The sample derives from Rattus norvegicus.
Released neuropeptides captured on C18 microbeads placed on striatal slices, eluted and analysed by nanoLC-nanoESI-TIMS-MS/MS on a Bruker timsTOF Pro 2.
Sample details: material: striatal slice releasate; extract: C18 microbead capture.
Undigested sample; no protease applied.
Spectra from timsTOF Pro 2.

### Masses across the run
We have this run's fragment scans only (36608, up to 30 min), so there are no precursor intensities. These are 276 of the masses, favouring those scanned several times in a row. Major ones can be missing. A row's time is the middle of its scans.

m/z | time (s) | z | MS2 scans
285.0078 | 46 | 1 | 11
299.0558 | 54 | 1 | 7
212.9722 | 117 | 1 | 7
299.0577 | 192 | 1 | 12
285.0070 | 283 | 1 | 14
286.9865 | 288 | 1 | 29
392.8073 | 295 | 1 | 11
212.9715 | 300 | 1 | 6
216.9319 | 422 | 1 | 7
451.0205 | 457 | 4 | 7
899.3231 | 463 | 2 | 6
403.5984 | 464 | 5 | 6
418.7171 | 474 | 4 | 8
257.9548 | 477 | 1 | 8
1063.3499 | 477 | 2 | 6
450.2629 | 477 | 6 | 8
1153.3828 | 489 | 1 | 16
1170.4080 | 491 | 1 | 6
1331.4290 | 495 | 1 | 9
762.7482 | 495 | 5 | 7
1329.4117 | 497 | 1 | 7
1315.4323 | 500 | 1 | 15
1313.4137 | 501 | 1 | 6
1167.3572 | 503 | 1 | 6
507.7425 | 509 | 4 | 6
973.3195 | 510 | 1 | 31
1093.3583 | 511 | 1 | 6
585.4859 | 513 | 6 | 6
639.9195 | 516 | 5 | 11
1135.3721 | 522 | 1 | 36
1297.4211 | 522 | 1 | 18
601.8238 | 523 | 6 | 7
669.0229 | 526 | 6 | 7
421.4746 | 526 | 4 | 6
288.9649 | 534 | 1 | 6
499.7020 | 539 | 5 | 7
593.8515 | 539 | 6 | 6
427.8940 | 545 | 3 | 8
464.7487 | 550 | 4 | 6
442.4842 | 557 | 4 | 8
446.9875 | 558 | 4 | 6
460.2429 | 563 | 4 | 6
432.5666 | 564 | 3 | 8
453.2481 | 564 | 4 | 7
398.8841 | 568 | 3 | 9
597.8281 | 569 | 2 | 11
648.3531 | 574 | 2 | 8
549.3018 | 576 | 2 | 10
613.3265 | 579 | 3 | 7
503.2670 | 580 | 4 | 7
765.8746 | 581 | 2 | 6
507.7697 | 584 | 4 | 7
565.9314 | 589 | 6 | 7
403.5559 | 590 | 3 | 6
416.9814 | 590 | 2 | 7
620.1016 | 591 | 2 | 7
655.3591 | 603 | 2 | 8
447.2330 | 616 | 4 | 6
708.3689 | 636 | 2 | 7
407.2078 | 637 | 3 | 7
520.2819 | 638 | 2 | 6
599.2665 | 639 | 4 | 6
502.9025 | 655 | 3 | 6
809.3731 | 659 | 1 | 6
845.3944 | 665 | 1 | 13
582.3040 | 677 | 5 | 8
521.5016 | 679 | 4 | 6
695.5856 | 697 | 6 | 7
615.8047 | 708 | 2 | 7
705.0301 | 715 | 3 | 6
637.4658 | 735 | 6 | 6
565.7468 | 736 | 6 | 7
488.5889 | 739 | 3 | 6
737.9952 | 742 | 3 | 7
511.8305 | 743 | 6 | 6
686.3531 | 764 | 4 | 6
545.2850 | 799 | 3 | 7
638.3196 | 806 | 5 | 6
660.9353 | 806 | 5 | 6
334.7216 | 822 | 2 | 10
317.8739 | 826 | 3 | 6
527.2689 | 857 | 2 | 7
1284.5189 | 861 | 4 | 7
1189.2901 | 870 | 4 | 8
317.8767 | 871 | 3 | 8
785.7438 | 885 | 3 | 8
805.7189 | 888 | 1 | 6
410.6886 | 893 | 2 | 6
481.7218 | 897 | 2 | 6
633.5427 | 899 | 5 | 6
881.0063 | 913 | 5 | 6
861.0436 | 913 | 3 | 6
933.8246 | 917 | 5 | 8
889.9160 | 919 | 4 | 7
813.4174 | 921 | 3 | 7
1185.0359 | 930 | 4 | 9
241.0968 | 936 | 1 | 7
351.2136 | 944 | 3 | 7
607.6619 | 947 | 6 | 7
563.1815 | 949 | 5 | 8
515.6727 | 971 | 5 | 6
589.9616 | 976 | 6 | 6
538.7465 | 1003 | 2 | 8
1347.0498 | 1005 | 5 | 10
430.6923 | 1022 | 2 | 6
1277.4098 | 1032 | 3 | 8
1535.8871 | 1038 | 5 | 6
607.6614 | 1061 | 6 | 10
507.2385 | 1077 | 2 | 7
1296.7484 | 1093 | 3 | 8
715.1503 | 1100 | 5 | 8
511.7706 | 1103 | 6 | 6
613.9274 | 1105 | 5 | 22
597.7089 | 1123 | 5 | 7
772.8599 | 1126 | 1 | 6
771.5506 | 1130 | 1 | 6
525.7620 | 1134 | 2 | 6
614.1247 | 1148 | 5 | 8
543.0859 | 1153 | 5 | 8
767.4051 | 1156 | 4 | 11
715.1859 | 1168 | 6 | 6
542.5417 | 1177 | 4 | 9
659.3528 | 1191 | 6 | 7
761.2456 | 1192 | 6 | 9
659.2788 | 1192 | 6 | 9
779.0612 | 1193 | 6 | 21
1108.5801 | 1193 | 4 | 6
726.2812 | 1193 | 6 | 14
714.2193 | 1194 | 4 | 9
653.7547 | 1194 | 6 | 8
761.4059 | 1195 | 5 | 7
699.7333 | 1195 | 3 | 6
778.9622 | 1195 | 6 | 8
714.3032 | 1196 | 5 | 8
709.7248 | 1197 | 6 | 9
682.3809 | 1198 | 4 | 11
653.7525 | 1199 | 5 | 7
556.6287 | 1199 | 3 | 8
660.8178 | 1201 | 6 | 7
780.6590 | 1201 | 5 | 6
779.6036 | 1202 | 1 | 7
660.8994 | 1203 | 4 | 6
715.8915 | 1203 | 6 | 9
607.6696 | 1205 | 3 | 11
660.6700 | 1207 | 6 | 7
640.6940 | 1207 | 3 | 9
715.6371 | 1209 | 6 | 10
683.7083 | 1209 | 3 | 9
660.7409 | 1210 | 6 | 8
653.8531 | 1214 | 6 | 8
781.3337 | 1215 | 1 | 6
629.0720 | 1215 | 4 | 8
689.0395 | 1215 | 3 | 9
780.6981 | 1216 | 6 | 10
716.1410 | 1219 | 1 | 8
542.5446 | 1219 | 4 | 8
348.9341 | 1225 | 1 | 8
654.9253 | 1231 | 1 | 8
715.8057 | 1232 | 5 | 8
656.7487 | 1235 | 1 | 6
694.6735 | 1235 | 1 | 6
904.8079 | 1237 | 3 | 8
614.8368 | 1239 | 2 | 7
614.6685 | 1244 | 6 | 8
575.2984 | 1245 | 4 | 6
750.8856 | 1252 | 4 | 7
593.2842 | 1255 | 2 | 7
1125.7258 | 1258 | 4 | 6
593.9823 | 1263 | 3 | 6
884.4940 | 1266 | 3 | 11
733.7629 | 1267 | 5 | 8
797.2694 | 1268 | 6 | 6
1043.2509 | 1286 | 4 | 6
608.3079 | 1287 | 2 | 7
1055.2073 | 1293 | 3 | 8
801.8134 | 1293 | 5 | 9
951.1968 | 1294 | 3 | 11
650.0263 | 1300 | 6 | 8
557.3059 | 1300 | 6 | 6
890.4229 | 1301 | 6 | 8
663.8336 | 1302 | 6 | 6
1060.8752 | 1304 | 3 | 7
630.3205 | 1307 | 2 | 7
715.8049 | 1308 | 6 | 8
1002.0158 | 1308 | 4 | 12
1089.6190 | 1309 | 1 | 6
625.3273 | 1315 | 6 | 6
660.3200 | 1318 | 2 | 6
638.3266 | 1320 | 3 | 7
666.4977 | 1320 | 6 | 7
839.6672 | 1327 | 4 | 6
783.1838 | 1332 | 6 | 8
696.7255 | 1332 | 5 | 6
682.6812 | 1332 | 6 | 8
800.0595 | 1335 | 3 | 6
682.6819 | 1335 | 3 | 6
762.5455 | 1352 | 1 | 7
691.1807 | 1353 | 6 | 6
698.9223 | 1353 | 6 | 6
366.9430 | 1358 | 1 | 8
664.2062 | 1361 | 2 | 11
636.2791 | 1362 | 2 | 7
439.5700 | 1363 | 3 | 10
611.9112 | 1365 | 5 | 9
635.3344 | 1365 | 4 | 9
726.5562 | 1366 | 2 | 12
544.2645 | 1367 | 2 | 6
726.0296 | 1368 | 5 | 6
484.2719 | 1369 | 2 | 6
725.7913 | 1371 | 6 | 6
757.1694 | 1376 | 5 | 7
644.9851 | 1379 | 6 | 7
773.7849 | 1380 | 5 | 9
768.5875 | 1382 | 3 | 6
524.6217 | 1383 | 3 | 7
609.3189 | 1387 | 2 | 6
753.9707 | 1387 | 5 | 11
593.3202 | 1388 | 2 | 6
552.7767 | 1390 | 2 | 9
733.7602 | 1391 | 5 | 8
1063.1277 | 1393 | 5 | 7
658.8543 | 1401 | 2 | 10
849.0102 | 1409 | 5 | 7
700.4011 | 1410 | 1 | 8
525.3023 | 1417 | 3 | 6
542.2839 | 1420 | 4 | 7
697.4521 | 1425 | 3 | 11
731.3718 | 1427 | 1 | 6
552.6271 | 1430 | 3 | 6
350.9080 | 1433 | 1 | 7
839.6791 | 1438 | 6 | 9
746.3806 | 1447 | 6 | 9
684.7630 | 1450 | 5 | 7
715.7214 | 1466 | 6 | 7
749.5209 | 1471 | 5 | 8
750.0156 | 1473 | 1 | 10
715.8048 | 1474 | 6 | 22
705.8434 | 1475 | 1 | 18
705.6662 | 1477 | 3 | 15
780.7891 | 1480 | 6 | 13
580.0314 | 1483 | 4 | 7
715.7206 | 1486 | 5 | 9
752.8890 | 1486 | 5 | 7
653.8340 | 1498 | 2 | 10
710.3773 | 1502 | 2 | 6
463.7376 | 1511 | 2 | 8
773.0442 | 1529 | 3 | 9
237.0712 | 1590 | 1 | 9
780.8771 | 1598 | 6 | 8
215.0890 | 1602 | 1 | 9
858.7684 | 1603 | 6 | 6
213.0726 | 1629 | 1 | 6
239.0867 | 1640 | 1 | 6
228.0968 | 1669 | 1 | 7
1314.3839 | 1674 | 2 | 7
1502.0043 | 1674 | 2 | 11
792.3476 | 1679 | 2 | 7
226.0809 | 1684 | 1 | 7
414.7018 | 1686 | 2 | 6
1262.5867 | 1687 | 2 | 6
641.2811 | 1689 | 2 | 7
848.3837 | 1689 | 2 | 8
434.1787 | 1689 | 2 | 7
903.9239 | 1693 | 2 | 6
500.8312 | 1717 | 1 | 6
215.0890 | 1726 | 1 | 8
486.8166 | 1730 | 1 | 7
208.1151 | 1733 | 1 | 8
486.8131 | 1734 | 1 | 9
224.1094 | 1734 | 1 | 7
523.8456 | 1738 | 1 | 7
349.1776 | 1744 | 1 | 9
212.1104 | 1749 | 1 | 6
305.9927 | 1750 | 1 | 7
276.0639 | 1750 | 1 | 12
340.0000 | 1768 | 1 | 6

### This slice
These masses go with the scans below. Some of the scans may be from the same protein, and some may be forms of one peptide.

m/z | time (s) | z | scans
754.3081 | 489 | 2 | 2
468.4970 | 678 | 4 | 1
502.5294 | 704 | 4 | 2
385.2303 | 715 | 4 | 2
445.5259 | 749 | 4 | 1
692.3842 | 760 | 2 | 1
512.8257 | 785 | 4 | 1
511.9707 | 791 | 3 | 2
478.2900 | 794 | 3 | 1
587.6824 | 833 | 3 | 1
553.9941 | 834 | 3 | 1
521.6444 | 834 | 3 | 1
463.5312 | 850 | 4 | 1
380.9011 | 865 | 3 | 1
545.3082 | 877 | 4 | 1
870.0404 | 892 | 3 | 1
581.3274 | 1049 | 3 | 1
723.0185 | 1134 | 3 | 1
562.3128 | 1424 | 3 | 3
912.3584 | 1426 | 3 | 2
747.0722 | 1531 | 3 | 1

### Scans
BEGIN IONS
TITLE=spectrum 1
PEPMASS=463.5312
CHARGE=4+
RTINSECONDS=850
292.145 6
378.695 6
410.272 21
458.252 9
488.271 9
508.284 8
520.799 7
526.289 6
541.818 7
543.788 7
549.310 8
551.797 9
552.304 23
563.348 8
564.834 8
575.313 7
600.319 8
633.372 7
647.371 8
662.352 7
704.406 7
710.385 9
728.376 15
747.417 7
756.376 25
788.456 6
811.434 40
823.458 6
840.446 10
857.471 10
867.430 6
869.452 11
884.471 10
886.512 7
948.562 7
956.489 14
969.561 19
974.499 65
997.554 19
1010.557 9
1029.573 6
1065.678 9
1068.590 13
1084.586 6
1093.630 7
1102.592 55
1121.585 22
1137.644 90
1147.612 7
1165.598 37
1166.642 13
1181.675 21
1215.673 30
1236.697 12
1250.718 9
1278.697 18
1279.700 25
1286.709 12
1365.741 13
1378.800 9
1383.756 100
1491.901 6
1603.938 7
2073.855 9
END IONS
Peak labels:
y6	710.39
y7 +T	811.43
y8 +Y	974.50
y9 +K	1102.59
y9++	551.80
y10 +I	1215.67
y11 +A	1286.71
y12 +P	1383.76
y8-H2O	956.49
y9-H2O	1084.59
y12-H2O	1365.74
y13-H2O++	747.42
int(LKPA)	410.27
int(KYTR)	549.31
Putative peptide: LILKPAIKYTRPTHLS, 90%

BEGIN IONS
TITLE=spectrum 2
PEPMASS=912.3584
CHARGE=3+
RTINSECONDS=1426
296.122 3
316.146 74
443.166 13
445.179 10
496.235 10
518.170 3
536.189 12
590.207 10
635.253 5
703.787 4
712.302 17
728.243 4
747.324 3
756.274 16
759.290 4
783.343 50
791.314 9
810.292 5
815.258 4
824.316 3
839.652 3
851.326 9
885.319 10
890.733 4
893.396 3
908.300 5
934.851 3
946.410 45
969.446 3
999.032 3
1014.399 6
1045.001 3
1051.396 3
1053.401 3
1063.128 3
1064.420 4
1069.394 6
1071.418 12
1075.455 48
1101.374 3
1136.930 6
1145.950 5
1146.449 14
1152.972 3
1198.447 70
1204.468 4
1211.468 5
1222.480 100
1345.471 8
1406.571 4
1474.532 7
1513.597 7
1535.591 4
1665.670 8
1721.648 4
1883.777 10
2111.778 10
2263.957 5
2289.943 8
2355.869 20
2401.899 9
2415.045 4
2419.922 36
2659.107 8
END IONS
Peak labels:
y3 +PEA	316.15
y4 +E	445.18
y7 +QDY	851.33
y8 +Y	1014.40
y9 +G	1071.42
y13	1513.60
b5	496.24
b7 +SE	712.30
b8 +A	783.34
b9 +Y	946.41
b10 +E	1075.46
b11 +M[Oxidation]	1222.48
b13 +PS	1406.57
b14 +E	1535.59
b16 +EG	1721.65
b21	2419.92
y9-H2O	1053.40
b11-H2O	1204.47
b21-H2O	2401.90
int(PSEE)	443.17
int(QDYE)	536.19
int(PSSEAY)	635.25
Putative peptide: PVDPSSEAYEM[Oxidation]PSEEGYQDYEPEA, 99%

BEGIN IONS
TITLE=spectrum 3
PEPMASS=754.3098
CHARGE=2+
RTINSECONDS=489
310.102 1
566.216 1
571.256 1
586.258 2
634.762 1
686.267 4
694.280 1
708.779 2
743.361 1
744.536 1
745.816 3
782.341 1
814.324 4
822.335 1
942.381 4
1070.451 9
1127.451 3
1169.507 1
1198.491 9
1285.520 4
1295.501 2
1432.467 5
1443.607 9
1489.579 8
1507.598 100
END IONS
Peak labels:
y3 +SM[Oxidation]G	310.10
y6 +QGA	566.22
y7 +Q	694.28
y8 +Q	822.34
y12	1295.50
b5	571.26
b6 +D	686.27
b7 +Q	814.32
b8 +Q	942.38
b9 +Q	1070.45
b10 +G	1127.45
b11 +A	1198.49
b12 +S	1285.52
b12-NH3++	634.76
p	1507.60
Putative peptide: PDSRDDQQQGASM[Oxidation]G, 99%

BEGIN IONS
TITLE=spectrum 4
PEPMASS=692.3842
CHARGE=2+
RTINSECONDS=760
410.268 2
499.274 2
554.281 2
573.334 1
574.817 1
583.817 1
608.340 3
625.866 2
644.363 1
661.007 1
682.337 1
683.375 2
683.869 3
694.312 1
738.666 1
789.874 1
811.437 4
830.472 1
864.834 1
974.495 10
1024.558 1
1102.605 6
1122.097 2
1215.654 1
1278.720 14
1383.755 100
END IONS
Compared with scan 1, this peptide measures about 467.34 Da lighter. Recurring here: scan 1's y7, y8, y9 and y10.
Peak labels:
y5	554.28
y7 +TR	811.44
y8 +Y	974.50
y9 +K	1102.61
y10 +I	1215.65
y10++	608.34
b4	410.27
b5 +Y	573.33
b7 +TR	830.47
b11	1278.72
b10-NH3++	574.82
p-H2O++	683.38
p-NH3++	683.87
p	1383.76
Putative peptide: PAIKYTRPTHLS, 99%

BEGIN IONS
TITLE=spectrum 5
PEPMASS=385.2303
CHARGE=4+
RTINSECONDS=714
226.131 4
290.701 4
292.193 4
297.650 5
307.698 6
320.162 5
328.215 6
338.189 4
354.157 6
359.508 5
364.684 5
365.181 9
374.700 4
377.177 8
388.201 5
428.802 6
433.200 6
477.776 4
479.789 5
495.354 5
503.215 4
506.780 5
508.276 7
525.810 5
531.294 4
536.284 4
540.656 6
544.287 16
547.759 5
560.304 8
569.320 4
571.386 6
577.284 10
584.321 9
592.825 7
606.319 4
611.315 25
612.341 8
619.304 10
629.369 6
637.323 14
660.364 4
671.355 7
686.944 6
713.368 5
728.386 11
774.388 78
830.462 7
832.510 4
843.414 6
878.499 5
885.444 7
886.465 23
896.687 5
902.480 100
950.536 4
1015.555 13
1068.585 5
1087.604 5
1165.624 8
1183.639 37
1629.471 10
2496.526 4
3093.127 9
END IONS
Peak labels:
y5	611.32
y6 +Y	774.39
y7 +K	902.48
y8 +I	1015.56
y8++	508.28
y10 +PA	1183.64
y5-NH3++	297.65
y7-NH3	885.44
y9-H2O	1068.59
y10-H2O	1165.62
Putative peptide: ILKPAIKYTRPTH, 90%

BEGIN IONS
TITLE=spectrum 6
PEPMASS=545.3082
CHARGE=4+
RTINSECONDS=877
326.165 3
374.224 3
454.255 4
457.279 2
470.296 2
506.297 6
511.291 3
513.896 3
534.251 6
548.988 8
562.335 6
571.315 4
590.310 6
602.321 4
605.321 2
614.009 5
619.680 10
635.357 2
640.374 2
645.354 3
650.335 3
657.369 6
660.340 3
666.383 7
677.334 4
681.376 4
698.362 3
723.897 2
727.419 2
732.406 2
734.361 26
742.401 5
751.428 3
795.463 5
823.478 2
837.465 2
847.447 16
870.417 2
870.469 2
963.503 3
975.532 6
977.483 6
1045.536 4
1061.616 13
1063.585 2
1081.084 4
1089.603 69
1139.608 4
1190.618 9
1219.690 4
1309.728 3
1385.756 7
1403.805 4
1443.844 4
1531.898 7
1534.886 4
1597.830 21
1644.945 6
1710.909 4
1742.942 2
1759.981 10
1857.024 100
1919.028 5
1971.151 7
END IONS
Peak labels:
y5	590.31
y6 +S	677.33
y7 +G	734.36
y8 +I	847.45
y9 +K	975.53
y12++ +VKS	645.35
y13 +N	1403.81
y14 +K	1531.90
y14+++	511.29
y15 +L	1644.95
y15+++	548.99
y16 +D	1759.98
y17 +P	1857.02
y17+++	619.68
y18+++ +L	657.37
b5	534.25
b11++	602.32
b12++ +K	666.38
b14++ +IG	751.43
b18	1919.03
y10-NH3	1045.54
y13-H2O	1385.76
y16-NH3	1742.94
p++	1089.60
int(LPD)	326.17
int(PDLK)	454.26
Putative peptide: [Gln->pyro-Glu]-QPLPDLKNVKSKIGSTDNIK, 99%

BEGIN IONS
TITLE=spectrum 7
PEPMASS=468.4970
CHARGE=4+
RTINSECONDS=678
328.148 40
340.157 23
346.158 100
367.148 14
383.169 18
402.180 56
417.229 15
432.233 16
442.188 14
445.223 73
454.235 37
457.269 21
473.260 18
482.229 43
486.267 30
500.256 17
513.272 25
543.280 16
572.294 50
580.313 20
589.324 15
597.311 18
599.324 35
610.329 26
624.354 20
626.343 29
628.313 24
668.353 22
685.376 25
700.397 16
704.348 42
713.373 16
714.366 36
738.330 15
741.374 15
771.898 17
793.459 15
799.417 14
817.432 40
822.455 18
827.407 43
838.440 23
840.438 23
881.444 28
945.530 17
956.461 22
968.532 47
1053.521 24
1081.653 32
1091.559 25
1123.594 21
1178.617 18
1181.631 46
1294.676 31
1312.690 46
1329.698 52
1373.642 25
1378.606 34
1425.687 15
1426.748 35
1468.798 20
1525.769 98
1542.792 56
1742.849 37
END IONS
Peak labels:
y5	589.32
y6 +D	704.35
y7 +I	817.43
y8 +K	945.53
y8++	473.26
y13	1329.70
y14 +P	1426.75
b3 +AHH	346.16
b4 +V	445.22
b17+++	580.31
y5-NH3	572.29
y7-H2O	799.42
y11-H2O++	599.32
y12-NH3++	628.31
y13-NH3	1312.69
b3-H2O	328.15
a4	417.23
int(PGGGN)	383.17
int(SQKL)	457.27
int(PGGGNV)	482.23
Putative peptide: AHHVPGGGNVKIDSQKLN, 99%

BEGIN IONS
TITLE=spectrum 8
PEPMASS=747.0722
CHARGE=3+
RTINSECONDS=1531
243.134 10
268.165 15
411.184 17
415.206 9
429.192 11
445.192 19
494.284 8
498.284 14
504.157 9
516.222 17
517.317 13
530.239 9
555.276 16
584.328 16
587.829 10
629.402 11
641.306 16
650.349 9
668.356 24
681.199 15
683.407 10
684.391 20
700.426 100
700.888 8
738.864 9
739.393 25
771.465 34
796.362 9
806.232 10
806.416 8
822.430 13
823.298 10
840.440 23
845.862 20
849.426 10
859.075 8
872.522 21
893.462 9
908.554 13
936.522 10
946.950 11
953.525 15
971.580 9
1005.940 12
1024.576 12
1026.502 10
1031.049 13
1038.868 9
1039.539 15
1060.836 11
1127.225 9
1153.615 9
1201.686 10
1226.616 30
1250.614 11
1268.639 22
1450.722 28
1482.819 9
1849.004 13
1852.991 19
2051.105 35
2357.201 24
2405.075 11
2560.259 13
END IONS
Peak labels:
y6	629.40
y7 +A	700.43
y8 +A	771.47
y9 +T	872.52
y10 +V	971.58
b2 +LE	243.13
b5 +SPQ	555.28
b6 +L	668.36
b7 +A	739.39
b8 +T	840.44
b9 +L	953.53
b10 +A	1024.58
b11 +E	1153.62
b12 +D	1268.64
b20	2051.11
y7-NH3	683.41
y15-H2O	1482.82
b6-H2O	650.35
b8-H2O	822.43
b9-NH3	936.52
b12-H2O	1250.61
b14-H2O	1450.72
int(LAED)	429.19
int(EDVT)	445.19
Putative peptide: LESPQLATLAEDVTAALAKQGL, 99%

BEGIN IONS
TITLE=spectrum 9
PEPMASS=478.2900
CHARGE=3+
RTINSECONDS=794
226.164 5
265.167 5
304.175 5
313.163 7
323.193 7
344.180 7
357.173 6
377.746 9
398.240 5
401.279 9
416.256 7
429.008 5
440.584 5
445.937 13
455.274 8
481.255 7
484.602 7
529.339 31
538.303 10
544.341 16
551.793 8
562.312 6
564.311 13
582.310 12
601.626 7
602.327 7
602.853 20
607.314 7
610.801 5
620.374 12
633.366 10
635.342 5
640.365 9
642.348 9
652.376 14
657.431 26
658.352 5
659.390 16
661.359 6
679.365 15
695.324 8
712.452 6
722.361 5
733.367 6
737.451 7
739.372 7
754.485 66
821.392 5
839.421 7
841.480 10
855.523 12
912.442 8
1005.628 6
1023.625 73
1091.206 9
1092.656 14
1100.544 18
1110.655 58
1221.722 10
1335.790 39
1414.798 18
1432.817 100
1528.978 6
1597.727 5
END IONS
Peak labels:
y3 +LRL	401.28
y4 +Q	529.34
y4++	265.17
y5 +K	657.43
y6 +P	754.49
y6++	377.75
y7 +T	855.52
y9 +PA	1023.63
y10 +S	1110.66
y12 +PK	1335.79
y12+++	445.94
b7	679.37
y6-NH3	737.45
y8-NH3++	455.27
y9-H2O	1005.63
y10-H2O	1092.66
y11-NH3	1221.72
y12-H2O++	659.39
b7-H2O	661.36
b11-H2O++	564.31
int(SPAT)	357.17
int(QLR)	398.24
int(PKSPAT)	582.31
Putative peptide: PPKSPATPKQLRL, 99%

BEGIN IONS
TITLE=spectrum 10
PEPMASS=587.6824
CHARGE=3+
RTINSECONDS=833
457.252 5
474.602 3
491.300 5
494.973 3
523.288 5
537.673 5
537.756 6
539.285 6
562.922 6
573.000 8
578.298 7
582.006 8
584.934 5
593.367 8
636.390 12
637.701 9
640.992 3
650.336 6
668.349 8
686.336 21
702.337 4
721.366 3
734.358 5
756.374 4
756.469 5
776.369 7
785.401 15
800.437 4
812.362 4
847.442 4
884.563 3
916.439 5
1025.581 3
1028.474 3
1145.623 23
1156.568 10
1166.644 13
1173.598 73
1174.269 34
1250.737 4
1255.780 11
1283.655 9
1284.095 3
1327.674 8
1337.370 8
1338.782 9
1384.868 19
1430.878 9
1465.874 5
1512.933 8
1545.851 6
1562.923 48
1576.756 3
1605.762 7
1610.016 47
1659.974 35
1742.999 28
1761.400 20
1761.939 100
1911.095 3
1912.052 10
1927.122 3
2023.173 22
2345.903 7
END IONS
Peak labels:
y6	756.47
y7 +K	884.56
y8++ +P	491.30
y11 +PAT	1250.74
y13 +KS	1465.87
y14 +P	1562.92
y15 +P	1659.97
p-NH3+++	582.01
Putative peptide: TPPKSPATPKQLRLIN, 90%

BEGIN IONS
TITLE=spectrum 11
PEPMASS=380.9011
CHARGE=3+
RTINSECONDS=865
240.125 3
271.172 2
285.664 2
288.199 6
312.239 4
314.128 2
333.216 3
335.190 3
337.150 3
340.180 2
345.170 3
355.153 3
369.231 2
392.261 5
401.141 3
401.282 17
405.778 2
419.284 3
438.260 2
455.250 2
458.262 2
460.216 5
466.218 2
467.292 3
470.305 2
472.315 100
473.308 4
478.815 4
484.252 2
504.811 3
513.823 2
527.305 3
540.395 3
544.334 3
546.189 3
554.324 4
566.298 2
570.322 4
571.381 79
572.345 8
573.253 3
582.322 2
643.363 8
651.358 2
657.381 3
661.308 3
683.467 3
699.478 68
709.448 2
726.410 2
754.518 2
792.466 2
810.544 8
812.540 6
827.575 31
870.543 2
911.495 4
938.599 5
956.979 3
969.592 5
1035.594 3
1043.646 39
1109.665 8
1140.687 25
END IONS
Peak labels:
y2 +IR	288.20
y3 +I	401.28
y4 +A	472.32
y5 +V	571.38
y6 +K	699.48
y7 +K	827.58
y8++ +E	478.82
y9 +S	1043.65
b3 +PSE	314.13
b5 +KK	570.32
b5++	285.66
b6++ +V	335.19
y2-NH3	271.17
y7-NH3	810.54
y7-NH3++	405.78
y8-H2O	938.60
y8-NH3++	470.31
y9-NH3++	513.82
b6-H2O	651.36
p	1140.69
int(SEK)	345.17
Putative peptide: PSEKKVAIIR, 98%

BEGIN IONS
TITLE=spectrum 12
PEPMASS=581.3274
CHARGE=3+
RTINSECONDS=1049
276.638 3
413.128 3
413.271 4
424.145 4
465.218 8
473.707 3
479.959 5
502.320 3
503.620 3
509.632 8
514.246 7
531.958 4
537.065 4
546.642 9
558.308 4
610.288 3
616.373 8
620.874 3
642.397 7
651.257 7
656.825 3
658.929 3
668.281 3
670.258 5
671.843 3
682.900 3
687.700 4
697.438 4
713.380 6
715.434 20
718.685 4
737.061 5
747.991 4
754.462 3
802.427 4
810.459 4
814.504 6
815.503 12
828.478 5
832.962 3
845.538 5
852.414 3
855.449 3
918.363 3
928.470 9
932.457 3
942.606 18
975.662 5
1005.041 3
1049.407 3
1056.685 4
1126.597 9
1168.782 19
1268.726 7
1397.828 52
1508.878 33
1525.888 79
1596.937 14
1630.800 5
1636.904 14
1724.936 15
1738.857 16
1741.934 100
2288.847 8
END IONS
Peak labels:
y5	616.37
y6 +V	715.43
y7 +V	814.50
y8 +K	942.61
y10 +IL	1168.78
y11++ +D	642.40
y12 +N	1397.83
y13 +Q	1525.89
b8	928.47
b10 +VV	1126.60
y6-H2O	697.44
y13-NH3	1508.88
y14-H2O	1636.90
b6-NH3	670.26
Putative peptide: SEQNDILKVVEKRIA, 99%

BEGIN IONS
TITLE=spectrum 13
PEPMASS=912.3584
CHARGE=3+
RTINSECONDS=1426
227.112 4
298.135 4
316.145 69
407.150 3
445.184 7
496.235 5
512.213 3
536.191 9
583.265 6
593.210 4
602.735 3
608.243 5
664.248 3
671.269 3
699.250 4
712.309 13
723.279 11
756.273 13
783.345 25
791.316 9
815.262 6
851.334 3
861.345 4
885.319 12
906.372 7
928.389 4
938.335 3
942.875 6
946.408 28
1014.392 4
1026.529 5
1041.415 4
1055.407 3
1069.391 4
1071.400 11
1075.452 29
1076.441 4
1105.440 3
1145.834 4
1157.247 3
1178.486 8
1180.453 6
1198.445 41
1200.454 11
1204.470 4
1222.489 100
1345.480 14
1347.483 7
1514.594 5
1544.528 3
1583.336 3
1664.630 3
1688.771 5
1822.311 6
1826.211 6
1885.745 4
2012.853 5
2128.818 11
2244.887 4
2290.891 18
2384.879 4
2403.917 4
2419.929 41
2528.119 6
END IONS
The same precursor as scan 2 and at about the same time. Recurring here: scan 2's b10, b11, b21, y3, y4, y7, y8 and y9.
Peak labels:
y3 +PEA	316.15
y4 +E	445.18
y5 +Y	608.24
y6 +D	723.28
y7 +Q	851.33
y8 +Y	1014.39
y9 +G	1071.40
y10 +E	1200.45
b5	496.24
b6 +S	583.27
b7 +E	712.31
b8 +A	783.35
b9 +Y	946.41
b10 +E	1075.45
b11 +M[Oxidation]	1222.49
b15	1664.63
b20	2290.89
b21 +E	2419.93
y3-H2O	298.14
b9-H2O	928.39
b11-H2O	1204.47
p-H2O+++	906.37
int(YQD)	407.15
int(QDYE)	536.19
b10 13C	1076.44
Putative peptide: PVDPSSEAYEM[Oxidation]PSEEGYQDYEPEA, 99%

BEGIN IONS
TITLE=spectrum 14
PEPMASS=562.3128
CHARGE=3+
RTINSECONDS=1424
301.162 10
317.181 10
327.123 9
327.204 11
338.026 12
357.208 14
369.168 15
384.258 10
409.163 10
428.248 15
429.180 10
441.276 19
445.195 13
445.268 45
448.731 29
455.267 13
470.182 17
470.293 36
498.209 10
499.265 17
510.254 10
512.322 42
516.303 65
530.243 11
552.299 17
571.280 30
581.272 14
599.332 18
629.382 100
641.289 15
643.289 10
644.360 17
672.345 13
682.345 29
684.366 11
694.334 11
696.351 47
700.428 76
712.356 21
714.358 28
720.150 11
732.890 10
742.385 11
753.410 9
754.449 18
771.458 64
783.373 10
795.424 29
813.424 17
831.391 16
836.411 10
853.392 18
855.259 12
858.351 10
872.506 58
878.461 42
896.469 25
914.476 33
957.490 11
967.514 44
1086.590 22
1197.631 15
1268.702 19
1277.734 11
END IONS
Relative to scan 8, the neutral mass is about 554.28 Da lighter. Shared peaks include scan 8's y7, y8 and y9. Shifted by that mass: that scan's b10 to 470.29 (b5 here), b11 to 599.33 (b6 here), b12 to 714.36 (b7 here).
Peak labels:
y3 +QGL	317.18
y4 +K	445.27
y5 +A	516.30
y6 +L	629.38
y7 +A	700.43
y8 +A	771.46
y9 +T	872.51
y11 +DV	1086.59
b5	470.29
b6 +E	599.33
b7 +D	714.36
b8 +V	813.42
b9 +T	914.48
y4-NH3	428.25
y5-NH3	499.27
y8-NH3	754.45
y12-H2O	1197.63
y13-H2O	1268.70
y15-NH3++	742.39
b7-H2O	696.35
b8-H2O	795.42
b9-H2O	896.47
b10-H2O	967.51
int(AALA)	327.20
int(ATLA)	357.21
int(ALAK)	384.26
int(LAKQ)	441.28
Putative peptide: LATLAEDVTAALAKQGL, 99%

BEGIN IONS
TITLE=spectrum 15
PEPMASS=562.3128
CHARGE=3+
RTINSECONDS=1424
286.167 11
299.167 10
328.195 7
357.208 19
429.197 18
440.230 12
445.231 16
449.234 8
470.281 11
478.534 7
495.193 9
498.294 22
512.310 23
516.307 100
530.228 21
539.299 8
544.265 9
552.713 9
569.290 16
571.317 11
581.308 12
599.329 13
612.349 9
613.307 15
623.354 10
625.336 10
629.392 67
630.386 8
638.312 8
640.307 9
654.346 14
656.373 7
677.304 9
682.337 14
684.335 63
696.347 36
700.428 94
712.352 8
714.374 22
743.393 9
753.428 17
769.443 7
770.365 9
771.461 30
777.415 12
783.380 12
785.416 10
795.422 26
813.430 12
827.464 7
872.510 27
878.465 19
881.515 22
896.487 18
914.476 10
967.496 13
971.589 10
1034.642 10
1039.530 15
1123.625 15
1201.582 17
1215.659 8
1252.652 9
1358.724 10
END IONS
The same precursor as scan 14 and at about the same time. The peaks in common include that scan's b7, b8, b9, y5, y6, y7, y8 and y9.
Peak labels:
y5	516.31
y6 +L	629.39
y7 +A	700.43
y8 +A	771.46
y9 +T	872.51
y10 +V	971.59
y12 +ED	1215.66
b3 +LAT	286.17
b5 +LA	470.28
b6 +E	599.33
b7 +D	714.37
b8 +V	813.43
b9 +T	914.48
b16++	777.42
y3-H2O	299.17
y6-NH3	612.35
b6-H2O	581.31
b7-H2O	696.35
b8-H2O	795.42
b9-H2O	896.49
b10-H2O	967.50
int(AKQ)	328.20
int(ATLA)	357.21
int(LAED)	429.20
y6 13C	630.39
Putative peptide: LATLAEDVTAALAKQGL, 99%

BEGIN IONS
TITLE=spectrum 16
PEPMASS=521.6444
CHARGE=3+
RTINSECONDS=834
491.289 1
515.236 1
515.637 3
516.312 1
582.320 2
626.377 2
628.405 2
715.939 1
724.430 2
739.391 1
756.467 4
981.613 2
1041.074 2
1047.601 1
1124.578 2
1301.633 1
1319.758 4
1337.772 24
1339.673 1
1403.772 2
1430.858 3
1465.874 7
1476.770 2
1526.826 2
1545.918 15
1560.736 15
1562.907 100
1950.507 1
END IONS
Peak labels:
y5	628.41
y6 +Q	756.47
y8 +PK	981.61
y12	1337.77
y13 +K	1465.87
b6	582.32
b13++	715.94
y12-H2O	1319.76
y13-H2O++	724.43
p	1562.91
Putative peptide: PKSPATPKQLRLIN, 90%

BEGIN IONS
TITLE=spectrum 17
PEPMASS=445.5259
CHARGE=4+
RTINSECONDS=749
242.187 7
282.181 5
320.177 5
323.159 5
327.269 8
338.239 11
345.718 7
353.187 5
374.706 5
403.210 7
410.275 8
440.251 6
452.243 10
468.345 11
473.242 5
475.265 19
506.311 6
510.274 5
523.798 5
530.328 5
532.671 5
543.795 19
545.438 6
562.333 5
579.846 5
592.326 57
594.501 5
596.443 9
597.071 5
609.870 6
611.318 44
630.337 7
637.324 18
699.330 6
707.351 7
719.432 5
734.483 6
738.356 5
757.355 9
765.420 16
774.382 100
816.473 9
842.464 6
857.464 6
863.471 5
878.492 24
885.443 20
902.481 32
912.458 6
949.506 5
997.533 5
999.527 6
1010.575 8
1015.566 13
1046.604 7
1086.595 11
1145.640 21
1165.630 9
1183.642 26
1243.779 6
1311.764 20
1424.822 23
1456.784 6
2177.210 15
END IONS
Relative to scan 5, the neutral mass is about 241.18 Da heavier. Shared peaks include that scan's y5, y6, y7, y8 and y10.
Peak labels:
y4	510.27
y5 +T	611.32
y6 +Y	774.38
y7 +K	902.48
y8 +I	1015.57
y9 +A	1086.60
y9++	543.80
y10 +P	1183.64
y10++	592.33
y11 +K	1311.76
y12 +L	1424.82
b2 +KL	242.19
b4 +IL	468.35
b5 +K	596.44
y6-NH3	757.36
y7-NH3	885.44
y8-H2O	997.53
y10-H2O	1165.63
b3-NH3	338.24
a3	327.27
int(PAI)	282.18
int(LKPA)	410.28
Putative peptide: KLILKPAIKYTRPTH, 99%

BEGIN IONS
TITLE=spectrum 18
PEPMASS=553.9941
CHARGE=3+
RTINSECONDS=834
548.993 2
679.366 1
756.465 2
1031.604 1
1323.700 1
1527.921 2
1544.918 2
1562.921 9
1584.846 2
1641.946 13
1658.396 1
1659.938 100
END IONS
Relative to scan 16, this peptide measures about 97.05 Da heavier. Recurring here: scan 16's y6. Moved by the same mass: scan 16's b6 to 679.37 (b7 here), y13 to 1562.92 (y14 here).
Peak labels:
y6	756.47
y14	1562.92
b7	679.37
b14	1527.92
y14-H2O	1544.92
Putative peptide: PPKSPATPKQLRLIN, 90%

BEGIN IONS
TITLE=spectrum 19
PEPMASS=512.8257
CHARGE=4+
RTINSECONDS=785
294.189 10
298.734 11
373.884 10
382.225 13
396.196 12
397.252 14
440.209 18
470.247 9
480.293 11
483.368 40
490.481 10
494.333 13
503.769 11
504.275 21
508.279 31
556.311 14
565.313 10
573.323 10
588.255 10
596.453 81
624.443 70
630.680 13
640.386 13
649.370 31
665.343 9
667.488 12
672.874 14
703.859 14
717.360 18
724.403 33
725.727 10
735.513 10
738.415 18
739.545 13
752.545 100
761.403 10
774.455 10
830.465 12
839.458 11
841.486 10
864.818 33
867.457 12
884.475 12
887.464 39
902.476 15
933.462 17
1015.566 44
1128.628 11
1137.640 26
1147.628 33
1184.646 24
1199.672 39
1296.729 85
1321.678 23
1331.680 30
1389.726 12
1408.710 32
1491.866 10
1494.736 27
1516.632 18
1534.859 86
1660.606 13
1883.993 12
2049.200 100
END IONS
Peak labels:
y6	724.40
y7 +Y	887.46
y8 +K	1015.57
y8++	508.28
y9 +I	1128.63
y10 +A	1199.67
y11 +P	1296.73
b5	624.44
b6 +K	752.55
y9-NH3++	556.31
b4-NH3	494.33
b6-NH3	735.51
a5	596.45
Putative peptide: RKLILKPAIKYTRPTHL, 90%

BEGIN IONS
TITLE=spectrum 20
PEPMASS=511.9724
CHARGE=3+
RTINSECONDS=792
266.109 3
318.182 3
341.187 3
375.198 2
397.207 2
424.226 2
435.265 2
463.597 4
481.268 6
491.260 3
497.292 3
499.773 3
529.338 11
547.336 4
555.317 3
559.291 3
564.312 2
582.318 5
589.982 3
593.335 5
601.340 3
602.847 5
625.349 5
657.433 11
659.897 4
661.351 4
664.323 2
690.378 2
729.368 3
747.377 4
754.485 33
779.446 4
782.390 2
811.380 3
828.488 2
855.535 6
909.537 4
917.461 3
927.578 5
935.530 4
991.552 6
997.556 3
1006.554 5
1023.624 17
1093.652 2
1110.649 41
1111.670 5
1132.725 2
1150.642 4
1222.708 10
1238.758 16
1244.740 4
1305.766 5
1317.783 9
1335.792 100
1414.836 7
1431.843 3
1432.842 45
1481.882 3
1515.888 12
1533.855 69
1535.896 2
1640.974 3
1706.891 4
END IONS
Against scan 9, this peptide measures about 101.05 Da heavier. Shared peaks include that scan's y4, y5, y6, y7, y9, y10 and y12.
Peak labels:
y4	529.34
y5 +K	657.43
y6 +P	754.49
y7 +T	855.54
y9 +PA	1023.62
y10 +S	1110.65
y11 +K	1238.76
y12 +P	1335.79
y13 +P	1432.84
y8-NH3	909.54
y12-H2O	1317.78
y12-NH3++	659.90
y13-H2O	1414.84
b7-H2O	661.35
int(PKSPA)	481.27
int(PKSPAT)	582.32
y10 13C	1111.67
Putative peptide: TPPKSPATPKQLRL, 99%

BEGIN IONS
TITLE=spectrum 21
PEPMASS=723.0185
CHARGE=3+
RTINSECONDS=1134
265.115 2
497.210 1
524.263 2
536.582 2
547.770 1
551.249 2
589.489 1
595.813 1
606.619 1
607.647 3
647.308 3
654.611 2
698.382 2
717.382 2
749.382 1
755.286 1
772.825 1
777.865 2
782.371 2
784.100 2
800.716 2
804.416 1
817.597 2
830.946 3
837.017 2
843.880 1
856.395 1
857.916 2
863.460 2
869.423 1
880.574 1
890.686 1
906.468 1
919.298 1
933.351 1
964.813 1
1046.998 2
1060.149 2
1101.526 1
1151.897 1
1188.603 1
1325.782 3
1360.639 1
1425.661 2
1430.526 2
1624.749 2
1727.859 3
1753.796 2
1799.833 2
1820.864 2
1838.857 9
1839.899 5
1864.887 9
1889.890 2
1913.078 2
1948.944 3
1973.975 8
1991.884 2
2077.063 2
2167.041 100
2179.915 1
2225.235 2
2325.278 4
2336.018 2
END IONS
Peak labels:
y15	1727.86
y16 +H	1864.89
b6	497.21
b8 +EE	755.29
b14	1425.66
b16 +KA	1624.75
b17++ +L	869.42
b18 +T	1838.86
y12-NH3++	698.38
b18-H2O	1820.86
p	2167.04
Putative peptide: SSGAHGEEGSARIWKALTYF, 90%

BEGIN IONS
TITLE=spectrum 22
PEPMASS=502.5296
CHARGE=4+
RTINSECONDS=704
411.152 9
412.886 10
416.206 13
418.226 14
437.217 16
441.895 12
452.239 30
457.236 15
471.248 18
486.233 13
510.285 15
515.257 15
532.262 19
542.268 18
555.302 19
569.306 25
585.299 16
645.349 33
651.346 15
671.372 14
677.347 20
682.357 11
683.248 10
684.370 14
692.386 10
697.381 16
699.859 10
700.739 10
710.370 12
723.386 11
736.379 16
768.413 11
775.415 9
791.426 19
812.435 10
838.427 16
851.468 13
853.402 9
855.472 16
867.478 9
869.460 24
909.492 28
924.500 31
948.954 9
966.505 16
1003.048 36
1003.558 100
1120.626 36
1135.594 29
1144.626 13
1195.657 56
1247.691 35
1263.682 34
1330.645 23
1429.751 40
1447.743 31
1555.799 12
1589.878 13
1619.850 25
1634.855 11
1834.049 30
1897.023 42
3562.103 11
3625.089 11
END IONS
Peak labels:
y4	418.23
y5 +N	532.26
y6 +I	645.35
y11	1195.66
y14++ +EEK	791.43
y15++ +K	855.47
b5	555.30
b6 +E	684.37
b7 +K	812.44
b8 +P	909.49
b10 +PE	1135.59
b11 +K	1263.68
b14 +VIN	1589.88
b17++ +KDV	966.51
y5-NH3	515.26
int(EKPP)	452.24
int(NKDV)	457.24
int(INKD)	471.25
Putative peptide: PTVKEEKPPEKVINKDVG, 99%

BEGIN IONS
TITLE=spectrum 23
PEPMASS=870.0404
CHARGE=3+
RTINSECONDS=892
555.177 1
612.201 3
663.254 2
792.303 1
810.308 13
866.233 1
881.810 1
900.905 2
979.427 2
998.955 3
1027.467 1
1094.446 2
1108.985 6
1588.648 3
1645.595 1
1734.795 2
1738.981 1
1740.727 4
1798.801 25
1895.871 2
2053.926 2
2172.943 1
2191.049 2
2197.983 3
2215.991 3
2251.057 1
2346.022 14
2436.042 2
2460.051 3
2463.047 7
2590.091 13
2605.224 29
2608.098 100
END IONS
Peak labels:
y4	555.18
y5 +G	612.20
y7 +PT	810.31
y21	2436.04
b9	979.43
b14	1588.65
b16 +PL	1798.80
b17 +P	1895.87
b18++ +T	998.96
b19 +G	2053.93
b19++	1027.47
b20++ +Y	1108.99
b21 +E	2346.02
y7-H2O	792.30
b16-CH4SO	1734.80
p	2608.10
int(PTGYED)	663.25
Putative peptide: GDGNHTLFHNPHM[Oxidation]NPLPTGYEDE, 90%

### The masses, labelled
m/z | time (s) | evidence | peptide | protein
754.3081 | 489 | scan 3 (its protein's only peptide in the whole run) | PDSRDDQQQGASM[Oxidation]G | Acsbg1 (rests on one peptide)
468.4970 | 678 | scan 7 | AHHVPGGGNVKIDSQKLN | Map2
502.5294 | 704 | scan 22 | PTVKEEKPPEKVINKDVG | Prrc2c
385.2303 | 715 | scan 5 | ILKPAIKYTRPTH | Map2
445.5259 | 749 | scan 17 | KLILKPAIKYTRPTH | Map2
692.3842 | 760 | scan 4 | PAIKYTRPTHLS | Map2
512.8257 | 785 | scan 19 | RKLILKPAIKYTRPTHL | Map2
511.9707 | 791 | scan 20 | TPPKSPATPKQLRL | Map2
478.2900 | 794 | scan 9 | PPKSPATPKQLRL | Map2
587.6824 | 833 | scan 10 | TPPKSPATPKQLRLIN | Map2
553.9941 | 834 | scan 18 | PPKSPATPKQLRLIN | Map2
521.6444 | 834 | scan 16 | PKSPATPKQLRLIN | Map2
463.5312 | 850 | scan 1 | LILKPAIKYTRPTHLS | Map2
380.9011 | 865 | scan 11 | PSEKKVAIIR | Map2
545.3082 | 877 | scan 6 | [Gln->pyro-Glu]-QPLPDLKNVKSKIGSTDNIK | Map2
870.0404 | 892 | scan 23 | GDGNHTLFHNPHM[Oxidation]NPLPTGYEDE | Cox6a1
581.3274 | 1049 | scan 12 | SEQNDILKVVEKRIA | Prrc2c
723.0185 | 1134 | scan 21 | SSGAHGEEGSARIWKALTYF | Cox6a1
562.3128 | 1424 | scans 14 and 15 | LATLAEDVTAALAKQGL | Map2
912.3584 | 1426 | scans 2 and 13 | PVDPSSEAYEM[Oxidation]PSEEGYQDYEPEA | Snca
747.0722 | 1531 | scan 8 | LESPQLATLAEDVTAALAKQGL | Map2

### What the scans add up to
- Scans 1, 4, 5, 6, 7, 8, 9, 10, 11, 14, 15, 16, 17, 18, 19 and 20: 15 peptides of Microtubule-associated protein 2 (Map2, P15146). These scans cover residues 1490-1507, 1642-1687, 1780-1797 and 1840-1861 of its 1861 residues.
- Scans 12 and 22: 2 peptides of Proline-rich coiled-coil 2C (Prrc2c, A0ABK0LXS5). These scans cover residues 207-221 and 1117-1134 of its 2864 residues.
- Scans 21 and 23: 2 peptides of Cytochrome c oxidase subunit 6A1, mitochondrial (Cox6a1, P10818). These scans cover residues 27-46 and 89-111 of its 111 residues.